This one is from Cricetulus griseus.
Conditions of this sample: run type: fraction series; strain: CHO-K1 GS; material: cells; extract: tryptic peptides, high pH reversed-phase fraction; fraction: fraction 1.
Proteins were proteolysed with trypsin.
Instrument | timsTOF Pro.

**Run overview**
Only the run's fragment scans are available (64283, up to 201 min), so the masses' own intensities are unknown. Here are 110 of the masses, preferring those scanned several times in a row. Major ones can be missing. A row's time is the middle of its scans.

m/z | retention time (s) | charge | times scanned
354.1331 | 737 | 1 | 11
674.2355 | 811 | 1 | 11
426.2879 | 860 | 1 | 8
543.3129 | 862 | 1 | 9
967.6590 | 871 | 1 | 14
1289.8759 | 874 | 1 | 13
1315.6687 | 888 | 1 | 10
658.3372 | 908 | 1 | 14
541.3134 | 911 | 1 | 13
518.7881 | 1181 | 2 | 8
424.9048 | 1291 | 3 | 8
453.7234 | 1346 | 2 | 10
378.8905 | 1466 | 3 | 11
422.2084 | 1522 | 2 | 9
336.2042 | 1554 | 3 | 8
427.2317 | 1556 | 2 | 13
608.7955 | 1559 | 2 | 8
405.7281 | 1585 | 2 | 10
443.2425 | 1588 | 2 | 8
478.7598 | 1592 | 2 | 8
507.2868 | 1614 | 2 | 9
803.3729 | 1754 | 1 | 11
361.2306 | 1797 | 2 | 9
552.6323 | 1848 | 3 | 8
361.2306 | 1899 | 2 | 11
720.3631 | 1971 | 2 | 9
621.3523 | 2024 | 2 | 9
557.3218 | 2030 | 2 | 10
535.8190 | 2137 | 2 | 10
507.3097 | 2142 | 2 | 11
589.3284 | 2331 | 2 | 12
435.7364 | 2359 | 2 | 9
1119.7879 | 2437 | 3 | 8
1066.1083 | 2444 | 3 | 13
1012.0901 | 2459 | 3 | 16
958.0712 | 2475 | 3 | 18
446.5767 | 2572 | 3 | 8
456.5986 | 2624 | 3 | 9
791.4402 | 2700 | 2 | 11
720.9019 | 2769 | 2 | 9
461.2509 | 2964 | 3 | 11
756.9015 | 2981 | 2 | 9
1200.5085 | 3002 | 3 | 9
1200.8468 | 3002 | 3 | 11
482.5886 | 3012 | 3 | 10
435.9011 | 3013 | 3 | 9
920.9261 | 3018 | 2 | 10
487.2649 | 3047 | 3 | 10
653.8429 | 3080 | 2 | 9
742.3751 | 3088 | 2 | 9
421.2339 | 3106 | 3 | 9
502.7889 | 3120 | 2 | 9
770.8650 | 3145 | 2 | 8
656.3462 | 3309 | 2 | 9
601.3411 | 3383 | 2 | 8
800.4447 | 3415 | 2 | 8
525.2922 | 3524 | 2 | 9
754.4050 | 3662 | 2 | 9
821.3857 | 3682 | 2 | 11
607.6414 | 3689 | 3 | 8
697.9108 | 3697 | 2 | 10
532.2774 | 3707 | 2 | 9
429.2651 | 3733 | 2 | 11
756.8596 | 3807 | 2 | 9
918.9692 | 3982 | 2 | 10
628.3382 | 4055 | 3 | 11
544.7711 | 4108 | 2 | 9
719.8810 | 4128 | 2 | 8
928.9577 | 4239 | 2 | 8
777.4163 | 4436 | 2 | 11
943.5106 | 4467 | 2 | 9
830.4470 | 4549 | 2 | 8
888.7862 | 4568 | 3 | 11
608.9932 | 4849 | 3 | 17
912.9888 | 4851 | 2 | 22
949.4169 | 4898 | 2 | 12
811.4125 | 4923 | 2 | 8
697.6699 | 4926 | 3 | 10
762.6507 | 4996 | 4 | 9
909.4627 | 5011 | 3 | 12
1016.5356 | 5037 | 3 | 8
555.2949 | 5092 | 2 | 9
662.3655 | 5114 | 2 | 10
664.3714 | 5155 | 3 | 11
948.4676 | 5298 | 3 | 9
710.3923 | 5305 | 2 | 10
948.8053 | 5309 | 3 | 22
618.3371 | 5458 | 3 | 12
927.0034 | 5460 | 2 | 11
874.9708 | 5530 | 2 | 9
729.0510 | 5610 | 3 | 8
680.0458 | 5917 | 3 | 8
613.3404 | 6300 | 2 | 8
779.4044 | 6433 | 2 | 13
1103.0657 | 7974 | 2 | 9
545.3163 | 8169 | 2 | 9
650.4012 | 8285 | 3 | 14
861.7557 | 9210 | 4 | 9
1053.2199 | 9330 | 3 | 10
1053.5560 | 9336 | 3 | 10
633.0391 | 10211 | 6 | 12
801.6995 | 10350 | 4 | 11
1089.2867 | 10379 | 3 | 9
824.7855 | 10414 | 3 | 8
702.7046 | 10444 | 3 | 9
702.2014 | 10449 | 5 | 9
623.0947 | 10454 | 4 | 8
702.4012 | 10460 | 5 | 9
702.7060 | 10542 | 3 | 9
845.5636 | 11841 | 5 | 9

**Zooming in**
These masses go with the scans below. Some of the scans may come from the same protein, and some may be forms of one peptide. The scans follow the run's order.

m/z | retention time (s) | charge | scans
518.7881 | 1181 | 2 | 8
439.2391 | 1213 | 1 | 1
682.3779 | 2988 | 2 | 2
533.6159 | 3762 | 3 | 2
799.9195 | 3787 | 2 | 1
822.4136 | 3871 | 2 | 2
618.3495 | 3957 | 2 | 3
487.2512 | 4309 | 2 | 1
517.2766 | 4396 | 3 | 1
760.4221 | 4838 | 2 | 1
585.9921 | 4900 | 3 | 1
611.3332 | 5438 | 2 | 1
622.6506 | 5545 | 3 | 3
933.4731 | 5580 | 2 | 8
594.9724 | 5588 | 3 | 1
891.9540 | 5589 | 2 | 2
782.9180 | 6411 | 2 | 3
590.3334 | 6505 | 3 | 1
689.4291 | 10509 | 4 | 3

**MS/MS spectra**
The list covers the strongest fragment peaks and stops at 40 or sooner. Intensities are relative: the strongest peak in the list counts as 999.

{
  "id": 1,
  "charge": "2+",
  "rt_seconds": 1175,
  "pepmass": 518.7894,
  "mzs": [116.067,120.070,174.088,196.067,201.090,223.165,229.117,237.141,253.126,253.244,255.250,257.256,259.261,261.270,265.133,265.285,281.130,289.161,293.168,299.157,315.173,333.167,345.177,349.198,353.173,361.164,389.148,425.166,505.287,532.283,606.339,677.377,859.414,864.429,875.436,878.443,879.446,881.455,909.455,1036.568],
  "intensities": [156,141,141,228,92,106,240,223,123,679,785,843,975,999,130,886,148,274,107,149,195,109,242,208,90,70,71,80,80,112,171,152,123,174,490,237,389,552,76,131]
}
Rank 1: (tmtpro)-AETAANR
Chance of being right: 0.90
Protein: Alpha-actinin-4 isoform X2 (Actn4, A0A9J7JZJ7)
Interpreted peaks: 289.161 -> y2, 505.287 -> b2, 532.283 -> y5, 606.339 -> b3, 677.377 -> b4, 1036.568 -> prec

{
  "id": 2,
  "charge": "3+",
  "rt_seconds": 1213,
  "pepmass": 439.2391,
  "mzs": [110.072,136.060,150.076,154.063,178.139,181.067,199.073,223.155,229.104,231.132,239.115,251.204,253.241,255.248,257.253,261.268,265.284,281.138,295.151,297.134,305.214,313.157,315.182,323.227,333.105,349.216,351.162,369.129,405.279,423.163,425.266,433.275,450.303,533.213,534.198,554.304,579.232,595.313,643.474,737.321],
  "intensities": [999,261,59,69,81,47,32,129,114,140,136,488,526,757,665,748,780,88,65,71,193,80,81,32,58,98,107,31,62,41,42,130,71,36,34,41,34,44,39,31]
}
Rank 1: (tmtpro)-QQSNEHLR
Chance of being right: 0.90
Protein: Alpha-actinin-4 isoform X2 (Actn4, A0A9J7JZJ7)
Interpreted peaks: 110.072 -> imm H, 295.151 -> y7(3+), 305.214 -> intact tag, 405.279 -> a1, 425.266 -> y3, 433.275 -> b1, 554.304 -> y4

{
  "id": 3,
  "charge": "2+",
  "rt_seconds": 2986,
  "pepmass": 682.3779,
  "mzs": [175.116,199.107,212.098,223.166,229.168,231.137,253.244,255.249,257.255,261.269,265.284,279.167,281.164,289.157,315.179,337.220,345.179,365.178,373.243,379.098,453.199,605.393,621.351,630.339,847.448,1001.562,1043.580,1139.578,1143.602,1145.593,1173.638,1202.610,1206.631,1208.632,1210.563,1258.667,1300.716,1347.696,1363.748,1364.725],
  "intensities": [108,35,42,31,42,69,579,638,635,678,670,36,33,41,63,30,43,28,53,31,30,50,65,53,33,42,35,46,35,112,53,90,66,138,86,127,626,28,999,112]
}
Rank 1: (tmtpro)-SSAAPETLQR
Chance of being right: 0.90
Protein: Threonine--tRNA ligase, mitochondrial (H671_1g2052, A0A061IL86)
Interpreted peaks: 175.116 -> y1, 621.351 -> b4, 847.448 -> b6, 1043.580 -> b8-H2O, 1363.748 -> prec

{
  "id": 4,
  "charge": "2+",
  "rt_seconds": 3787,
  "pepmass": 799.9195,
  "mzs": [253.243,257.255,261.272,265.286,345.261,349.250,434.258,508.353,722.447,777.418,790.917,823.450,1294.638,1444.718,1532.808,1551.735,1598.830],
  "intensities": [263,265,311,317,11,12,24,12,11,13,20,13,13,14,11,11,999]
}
Rank 1: (tmtpro)-EGPGMGEEGK(tmtpro)
Chance of being right: 0.60
Competing matches: anything else, probability 0.40
Protein: Exocyst complex component 8 (Exoc8, A0A9J7FLH5), if the peptide is right
Interpreted peaks: 434.258 -> b1, 790.917 -> prec-H2O(2+), 823.450 -> y5, 1598.830 -> prec

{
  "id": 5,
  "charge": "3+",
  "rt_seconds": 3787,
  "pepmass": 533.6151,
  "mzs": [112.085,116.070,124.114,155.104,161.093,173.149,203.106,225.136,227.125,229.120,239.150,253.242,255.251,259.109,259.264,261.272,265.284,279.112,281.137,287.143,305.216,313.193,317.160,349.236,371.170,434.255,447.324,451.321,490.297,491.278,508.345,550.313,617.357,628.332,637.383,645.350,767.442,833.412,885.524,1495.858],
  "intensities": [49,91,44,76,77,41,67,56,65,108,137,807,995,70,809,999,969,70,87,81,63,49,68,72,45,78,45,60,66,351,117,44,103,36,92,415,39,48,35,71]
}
Rank 1: (tmtpro)-EGPGMGEEGK(tmtpro)
Chance of being right: 0.99
Protein: Exocyst complex component 8 (Exoc8, A0A9J7FLH5)
Interpreted peaks: 305.216 -> intact tag, 434.255 -> b1, 451.321 -> y1, 491.278 -> b2, 508.345 -> y2, 617.357 -> a4, 637.383 -> y3, 645.350 -> b4, 833.412 -> b6

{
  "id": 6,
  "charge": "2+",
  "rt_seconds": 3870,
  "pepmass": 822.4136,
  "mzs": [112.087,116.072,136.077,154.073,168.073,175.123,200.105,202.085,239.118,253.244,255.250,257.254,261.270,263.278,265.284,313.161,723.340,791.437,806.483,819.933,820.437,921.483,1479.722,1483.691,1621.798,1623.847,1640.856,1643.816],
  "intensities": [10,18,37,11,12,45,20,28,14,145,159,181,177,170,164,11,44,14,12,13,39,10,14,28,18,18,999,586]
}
Rank 1: (tmtpro)-SSEVVDSNPYSR
Chance of being right: 0.60
Competing matches: anything else, probability 0.40
Protein: Ubiquitin-like modifier-activating enzyme 5 (Uba5, A0A8C2LQ16), if the peptide is right
Interpreted peaks: 112.087 -> imm R-NH3, 136.077 -> imm Y, 723.340 -> y6, 921.483 -> b6, 1643.816 -> prec

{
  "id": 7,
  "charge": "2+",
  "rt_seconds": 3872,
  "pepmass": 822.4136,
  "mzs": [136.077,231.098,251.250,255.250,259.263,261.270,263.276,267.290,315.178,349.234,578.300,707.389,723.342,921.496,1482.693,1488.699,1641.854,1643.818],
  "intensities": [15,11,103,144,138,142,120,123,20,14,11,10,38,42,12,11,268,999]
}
Rank 1: (tmtpro)-SSEVVDSNPYSR
Chance of being right: 0.60
Competing matches: anything else, probability 0.40
Protein: Ubiquitin-like modifier-activating enzyme 5 (Uba5, A0A8C2LQ16), if the peptide is right
Interpreted peaks: 136.077 -> imm Y, 707.389 -> b4, 723.342 -> y6, 921.496 -> b6, 1643.818 -> prec

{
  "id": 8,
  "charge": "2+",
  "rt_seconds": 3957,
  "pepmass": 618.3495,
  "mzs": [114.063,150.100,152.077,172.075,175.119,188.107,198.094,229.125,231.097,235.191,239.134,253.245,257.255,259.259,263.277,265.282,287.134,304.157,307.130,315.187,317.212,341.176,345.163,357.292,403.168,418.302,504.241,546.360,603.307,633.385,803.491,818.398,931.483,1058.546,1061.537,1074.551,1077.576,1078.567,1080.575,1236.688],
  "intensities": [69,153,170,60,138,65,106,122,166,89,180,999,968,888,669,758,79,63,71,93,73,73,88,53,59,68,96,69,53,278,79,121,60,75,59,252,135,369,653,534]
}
Rank 1: (tmtpro)-LQSVAEER
Chance of being right: 0.90
Protein: Ribosomal protein L15 (LOC100752142, A0A3L7IEL4)
Interpreted peaks: 175.119 -> y1, 287.134 -> y2-NH3, 304.157 -> y2, 418.302 -> b1, 504.241 -> y4, 546.360 -> b2, 603.307 -> y5, 633.385 -> b3, 803.491 -> b5, 818.398 -> y7

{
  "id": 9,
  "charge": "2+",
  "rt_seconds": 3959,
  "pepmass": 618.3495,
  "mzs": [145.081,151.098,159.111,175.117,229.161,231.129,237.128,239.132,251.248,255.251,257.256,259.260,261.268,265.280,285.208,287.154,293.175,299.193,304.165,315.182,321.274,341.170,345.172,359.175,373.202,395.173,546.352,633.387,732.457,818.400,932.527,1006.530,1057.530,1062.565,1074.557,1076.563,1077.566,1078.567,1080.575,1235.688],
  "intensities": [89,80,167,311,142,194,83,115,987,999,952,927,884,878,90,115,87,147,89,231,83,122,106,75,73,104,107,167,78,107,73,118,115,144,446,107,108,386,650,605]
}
Same precursor as scan 8 and at about the same time. The peaks in common include that scan's b2, b3, y1, y2 and y7.
Rank 1: (tmtpro)-LQSVAEER
Chance of being right: 0.85
Competing matches: anything else, probability 0.15
Protein: Ribosomal protein L15 (LOC100752142, A0A3L7IEL4)
Interpreted peaks: 175.117 -> y1, 304.165 -> y2, 546.352 -> b2, 633.387 -> b3, 732.457 -> b4, 818.400 -> y7, 932.527 -> b6, 1235.688 -> prec

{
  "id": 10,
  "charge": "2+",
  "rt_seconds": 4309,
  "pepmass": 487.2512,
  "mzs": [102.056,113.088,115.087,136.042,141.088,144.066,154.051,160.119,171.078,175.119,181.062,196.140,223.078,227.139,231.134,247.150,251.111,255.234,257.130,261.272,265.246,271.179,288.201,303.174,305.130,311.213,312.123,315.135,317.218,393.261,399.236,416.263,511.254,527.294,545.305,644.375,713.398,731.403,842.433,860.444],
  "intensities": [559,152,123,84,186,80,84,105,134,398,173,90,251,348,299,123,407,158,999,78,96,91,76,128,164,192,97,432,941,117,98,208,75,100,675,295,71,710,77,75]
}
Rank 1: (ac)-AESVEQLR
Chance of being right: 0.99
Protein: Ubiquitin-like modifier-activating enzyme 5 (Uba5, A0A8C2LQ16)
Interpreted peaks: 102.056 -> imm E, 175.119 -> y1, 271.179 -> y2-NH3, 288.201 -> y2, 312.123 -> b3-H2O, 399.236 -> y3-NH3, 416.263 -> y3, 527.294 -> y4-H2O, 545.305 -> y4, 644.375 -> y5, 713.398 -> y6-H2O, 731.403 -> y6, 842.433 -> y7-H2O, 860.444 -> y7

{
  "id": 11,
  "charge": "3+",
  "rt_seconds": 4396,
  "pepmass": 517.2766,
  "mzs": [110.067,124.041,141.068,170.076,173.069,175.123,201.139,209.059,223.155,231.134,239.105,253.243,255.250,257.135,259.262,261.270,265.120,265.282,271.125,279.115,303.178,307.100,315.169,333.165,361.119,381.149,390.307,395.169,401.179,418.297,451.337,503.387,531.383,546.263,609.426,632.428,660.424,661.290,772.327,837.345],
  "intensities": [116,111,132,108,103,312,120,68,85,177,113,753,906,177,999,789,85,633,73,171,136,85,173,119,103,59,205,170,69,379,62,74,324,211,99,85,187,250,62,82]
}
Rank 1: (tmtpro)-LLETQDGADQR
Chance of being right: 0.99
Protein: Kinetochore protein Spc24 (Spc24, A0A9J7JNN2)
Interpreted peaks: 265.120 -> y5-NH3(2+), 303.178 -> y2, 390.307 -> a1, 401.179 -> y3-NH3, 418.297 -> b1, 503.387 -> a2, 531.383 -> b2, 546.263 -> y5, 632.428 -> a3, 660.424 -> b3, 661.290 -> y6, 772.327 -> y7-NH3

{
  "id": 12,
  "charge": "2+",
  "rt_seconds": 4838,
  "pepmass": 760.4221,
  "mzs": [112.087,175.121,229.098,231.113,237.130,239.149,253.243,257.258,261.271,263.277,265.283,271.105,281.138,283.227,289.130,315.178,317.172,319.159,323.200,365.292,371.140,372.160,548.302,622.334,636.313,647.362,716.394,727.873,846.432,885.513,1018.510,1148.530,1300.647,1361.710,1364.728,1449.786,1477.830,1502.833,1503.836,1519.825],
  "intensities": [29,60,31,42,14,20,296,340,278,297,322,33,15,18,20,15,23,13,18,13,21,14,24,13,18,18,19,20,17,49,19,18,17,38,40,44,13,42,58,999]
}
Rank 1: (tmtpro)-NEVENQILTR
Chance of being right: 0.60
Competing matches: anything else, probability 0.40
Protein: Alpha-actinin-4 isoform X2 (Actn4, A0A9J7JZJ7), if the peptide is right
Interpreted peaks: 112.087 -> imm R-NH3, 175.121 -> y1, 548.302 -> b2, 647.362 -> b3, 1018.510 -> b6

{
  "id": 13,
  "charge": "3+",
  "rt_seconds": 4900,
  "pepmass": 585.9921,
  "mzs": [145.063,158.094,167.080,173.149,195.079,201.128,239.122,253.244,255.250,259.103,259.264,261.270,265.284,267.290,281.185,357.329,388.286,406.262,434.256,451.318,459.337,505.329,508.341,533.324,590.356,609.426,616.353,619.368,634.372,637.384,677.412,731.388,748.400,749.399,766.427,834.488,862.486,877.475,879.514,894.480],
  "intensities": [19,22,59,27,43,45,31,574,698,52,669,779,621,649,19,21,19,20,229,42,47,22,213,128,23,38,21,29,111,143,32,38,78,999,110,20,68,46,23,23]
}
Rank 1: (tmtpro)-EVTDLQEEGK(tmtpro)
Chance of being right: 0.99
Protein: Beta-parvin isoform X2 (Parvb, A0A9J7JBU9)
Interpreted peaks: 406.262 -> a1, 434.256 -> b1, 451.318 -> y1, 505.329 -> a2, 508.341 -> y2, 533.324 -> b2, 619.368 -> y3-H2O, 634.372 -> b3, 637.384 -> y3, 731.388 -> b4-H2O, 749.399 -> b4, 766.427 -> y4, 834.488 -> a5, 862.486 -> b5, 894.480 -> y5

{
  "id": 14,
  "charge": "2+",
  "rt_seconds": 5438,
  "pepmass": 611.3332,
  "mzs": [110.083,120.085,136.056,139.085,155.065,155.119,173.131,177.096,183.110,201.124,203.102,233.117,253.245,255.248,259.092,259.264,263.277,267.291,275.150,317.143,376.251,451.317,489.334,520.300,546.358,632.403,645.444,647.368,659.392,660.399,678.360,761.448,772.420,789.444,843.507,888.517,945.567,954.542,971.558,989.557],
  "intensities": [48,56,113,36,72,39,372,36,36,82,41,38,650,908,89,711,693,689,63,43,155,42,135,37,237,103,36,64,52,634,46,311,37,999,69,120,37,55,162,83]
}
Rank 1: (tmtpro)-AIGNEVTVD
Chance of being right: 0.99
Protein: Cell division cycle protein 16 homolog isoform X1 (Cdc16, A0A9J7J4A3)
Interpreted peaks: 233.117 -> y2, 376.251 -> b1, 489.334 -> b2, 546.358 -> b3, 632.403 -> a4, 660.399 -> b4, 761.448 -> a5, 772.420 -> b5-NH3, 789.444 -> b5, 888.517 -> b6, 971.558 -> b7-H2O, 989.557 -> b7

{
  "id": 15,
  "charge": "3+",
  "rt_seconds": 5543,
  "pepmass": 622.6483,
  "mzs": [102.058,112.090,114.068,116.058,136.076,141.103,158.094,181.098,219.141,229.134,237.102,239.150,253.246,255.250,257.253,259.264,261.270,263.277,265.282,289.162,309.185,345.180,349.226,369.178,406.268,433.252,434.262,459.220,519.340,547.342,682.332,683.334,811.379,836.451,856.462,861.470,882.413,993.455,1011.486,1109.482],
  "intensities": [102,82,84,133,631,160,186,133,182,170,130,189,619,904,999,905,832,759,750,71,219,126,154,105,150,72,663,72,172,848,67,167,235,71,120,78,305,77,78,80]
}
Rank 1: (tmtpro)-ELPPDQAEYC(cam)IAR
Chance of being right: 0.99
Protein: Alpha-actinin-4 isoform X2 (Actn4, A0A9J7JZJ7)
Interpreted peaks: 136.076 -> imm Y, 158.094 -> y1-NH3, 229.134 -> y2-NH3, 406.268 -> a1, 434.262 -> b1, 519.340 -> a2, 547.342 -> b2, 682.332 -> y5, 811.379 -> y6, 856.462 -> b5, 882.413 -> y7, 993.455 -> y8-NH3

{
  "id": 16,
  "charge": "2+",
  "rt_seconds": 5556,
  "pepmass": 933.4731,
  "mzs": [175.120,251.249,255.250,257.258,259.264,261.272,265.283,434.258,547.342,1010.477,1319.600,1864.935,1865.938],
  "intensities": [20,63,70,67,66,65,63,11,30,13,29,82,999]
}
Rank 1: (tmtpro)-ELPPDQAEYC(cam)IAR
Chance of being right: 0.90
Protein: Alpha-actinin-4 isoform X2 (Actn4, A0A9J7JZJ7)
Interpreted peaks: 175.120 -> y1, 434.258 -> b1, 547.342 -> b2, 1010.477 -> y8, 1319.600 -> y11, 1865.938 -> prec

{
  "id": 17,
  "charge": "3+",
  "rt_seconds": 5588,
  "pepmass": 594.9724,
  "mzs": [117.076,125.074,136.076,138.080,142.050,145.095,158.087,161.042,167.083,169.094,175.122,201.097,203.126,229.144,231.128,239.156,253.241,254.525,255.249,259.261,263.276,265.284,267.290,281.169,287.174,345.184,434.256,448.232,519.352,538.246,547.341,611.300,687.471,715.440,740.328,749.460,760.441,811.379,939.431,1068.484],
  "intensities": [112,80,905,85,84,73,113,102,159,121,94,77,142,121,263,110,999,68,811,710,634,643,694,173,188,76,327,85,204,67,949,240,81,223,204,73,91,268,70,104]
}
Rank 1: (tmtpro)-ELPAEQAEYC(cam)IR
Chance of being right: 0.99
Protein: a variant or close relative of Alpha-actinin-4 isoform X2 (Actn4, A0A9J7JZJ7)
Interpreted peaks: 136.076 -> imm Y, 175.122 -> y1, 434.256 -> b1, 448.232 -> y3, 519.352 -> a2, 547.341 -> b2, 611.300 -> y4, 715.440 -> b4, 740.328 -> y5, 811.379 -> y6, 939.431 -> y7, 1068.484 -> y8

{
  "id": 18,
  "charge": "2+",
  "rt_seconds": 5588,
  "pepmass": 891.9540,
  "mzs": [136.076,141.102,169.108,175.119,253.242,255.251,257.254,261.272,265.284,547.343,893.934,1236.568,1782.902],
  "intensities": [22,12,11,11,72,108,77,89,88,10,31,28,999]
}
Rank 1: (tmtpro)-ELPAEQAEYC(cam)IR
Chance of being right: 0.60
Competing matches: anything else, probability 0.40
Protein: a variant or close relative of Alpha-actinin-4 isoform X2 (Actn4, A0A9J7JZJ7), if the peptide is right
Interpreted peaks: 136.076 -> imm Y, 175.119 -> y1, 547.343 -> b2, 1236.568 -> y10, 1782.902 -> prec

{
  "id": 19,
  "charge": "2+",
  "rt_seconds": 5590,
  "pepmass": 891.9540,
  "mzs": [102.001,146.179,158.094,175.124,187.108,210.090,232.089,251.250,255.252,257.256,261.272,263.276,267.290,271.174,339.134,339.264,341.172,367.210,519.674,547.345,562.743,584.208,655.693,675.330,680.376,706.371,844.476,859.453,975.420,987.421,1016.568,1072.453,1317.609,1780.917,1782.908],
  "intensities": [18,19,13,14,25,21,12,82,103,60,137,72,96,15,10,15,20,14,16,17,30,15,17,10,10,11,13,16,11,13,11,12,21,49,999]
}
Rank 1: (tmtpro)-ELPAEQAEYC(cam)IR
Chance of being right: 0.90
Protein: a variant or close relative of Alpha-actinin-4 isoform X2 (Actn4, A0A9J7JZJ7)
Interpreted peaks: 158.094 -> y1-NH3, 271.174 -> y2-NH3, 547.345 -> b2, 675.330 -> y11(2+), 844.476 -> b5, 1782.908 -> prec

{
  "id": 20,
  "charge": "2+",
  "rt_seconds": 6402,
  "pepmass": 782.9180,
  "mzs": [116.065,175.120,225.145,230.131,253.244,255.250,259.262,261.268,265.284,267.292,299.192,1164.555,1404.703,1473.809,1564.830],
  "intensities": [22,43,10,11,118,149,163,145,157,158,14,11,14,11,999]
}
Rank 1: (tmtpro)-LC(cam)AEEQELLR
Chance of being right: 0.60
Competing matches: anything else, probability 0.40
Protein: Cell division cycle protein 16 homolog isoform X1 (Cdc16, A0A9J7J4A3), if the peptide is right
Interpreted peaks: 175.120 -> y1, 1164.555 -> b7, 1564.830 -> prec

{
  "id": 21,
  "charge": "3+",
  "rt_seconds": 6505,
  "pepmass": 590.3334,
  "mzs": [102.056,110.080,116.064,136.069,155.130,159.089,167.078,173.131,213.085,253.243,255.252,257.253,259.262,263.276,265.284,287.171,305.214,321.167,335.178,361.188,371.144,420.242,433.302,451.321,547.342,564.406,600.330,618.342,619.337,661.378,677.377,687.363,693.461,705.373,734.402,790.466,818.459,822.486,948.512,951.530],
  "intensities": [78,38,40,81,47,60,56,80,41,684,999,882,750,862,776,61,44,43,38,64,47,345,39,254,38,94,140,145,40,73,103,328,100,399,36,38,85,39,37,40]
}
Rank 1: (tmtpro)-DPTSLEEEIK(tmtpro)
Chance of being right: 0.99
Protein: Glycerol-3-phosphate acyltransferase 4 (Gpat4, G3HHI4)
Interpreted peaks: 102.056 -> imm E, 305.214 -> intact tag, 420.242 -> b1, 451.321 -> y1, 564.406 -> y2, 600.330 -> b3-H2O, 618.342 -> b3, 677.377 -> a4, 687.363 -> b4-H2O, 705.373 -> b4, 790.466 -> a5, 818.459 -> b5, 822.486 -> y4, 951.530 -> y5

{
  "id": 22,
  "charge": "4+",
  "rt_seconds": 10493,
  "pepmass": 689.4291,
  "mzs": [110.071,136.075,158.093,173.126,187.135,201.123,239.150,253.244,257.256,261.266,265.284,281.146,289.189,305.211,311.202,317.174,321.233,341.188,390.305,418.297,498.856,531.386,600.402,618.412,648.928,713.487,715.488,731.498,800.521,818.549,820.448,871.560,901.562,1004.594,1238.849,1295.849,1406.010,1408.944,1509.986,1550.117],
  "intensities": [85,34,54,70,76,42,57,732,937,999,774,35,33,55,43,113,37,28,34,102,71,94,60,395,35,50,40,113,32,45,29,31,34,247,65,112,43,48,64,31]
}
Rank 1: no reliable match
Part of the spectrum fits: (tmtpro)-ILSISADIETIGEILK(tmtpro)K(tmtpro) [z=4] - 531.386 -> b2, 618.412 -> b3, 731.498 -> b4, 1004.594 -> b7, 1295.849 -> y6, 1408.944 -> y7, 1509.986 -> y8

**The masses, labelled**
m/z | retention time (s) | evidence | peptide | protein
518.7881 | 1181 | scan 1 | (tmtpro)-AETAANR | Actn4
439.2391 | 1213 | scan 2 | (tmtpro)-QQSNEHLR | Actn4
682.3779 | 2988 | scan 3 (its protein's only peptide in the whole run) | (tmtpro)-SSAAPETLQR | Threonine--tRNA ligase, mitochondrial (A0A061IL86) (rests on one peptide)
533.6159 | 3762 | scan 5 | (tmtpro)-EGPGMGEEGK(tmtpro) | Exoc8
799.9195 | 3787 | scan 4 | (tmtpro)-EGPGMGEEGK(tmtpro) (uncertain) | Exoc8, if the peptide is right
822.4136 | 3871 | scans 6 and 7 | (tmtpro)-SSEVVDSNPYSR (uncertain) | Uba5, if the peptide is right
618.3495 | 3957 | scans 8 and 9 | (tmtpro)-LQSVAEER | Ribosomal protein L15 (A0A3L7IEL4)
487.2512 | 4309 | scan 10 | (ac)-AESVEQLR | Uba5
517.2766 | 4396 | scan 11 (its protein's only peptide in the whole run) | (tmtpro)-LLETQDGADQR | Spc24 (rests on one peptide)
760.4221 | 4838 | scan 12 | (tmtpro)-NEVENQILTR (uncertain) | Actn4, if the peptide is right
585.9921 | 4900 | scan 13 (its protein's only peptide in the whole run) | (tmtpro)-EVTDLQEEGK(tmtpro) | Parvb (rests on one peptide)
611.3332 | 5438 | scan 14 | (tmtpro)-AIGNEVTVD | Cdc16
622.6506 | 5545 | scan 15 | (tmtpro)-ELPPDQAEYC(cam)IAR | Actn4
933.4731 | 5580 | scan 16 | (tmtpro)-ELPPDQAEYC(cam)IAR | Actn4
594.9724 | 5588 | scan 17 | (tmtpro)-ELPAEQAEYC(cam)IR | a variant or close relative of Actn4
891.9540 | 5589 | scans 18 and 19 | (tmtpro)-ELPAEQAEYC(cam)IR | a variant or close relative of Actn4
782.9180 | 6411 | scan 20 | (tmtpro)-LC(cam)AEEQELLR (uncertain) | Cdc16, if the peptide is right
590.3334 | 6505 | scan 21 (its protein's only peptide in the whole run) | (tmtpro)-DPTSLEEEIK(tmtpro) | Gpat4 (rests on one peptide)
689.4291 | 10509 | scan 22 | unlabelled | -

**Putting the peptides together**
- Scans 1, 2, 15, 16, 17 and 19: 4 peptides of Alpha-actinin-4 isoform X2 (Actn4, A0A9J7JZJ7) or of its close relatives. Scans 12 and 18 may belong here too.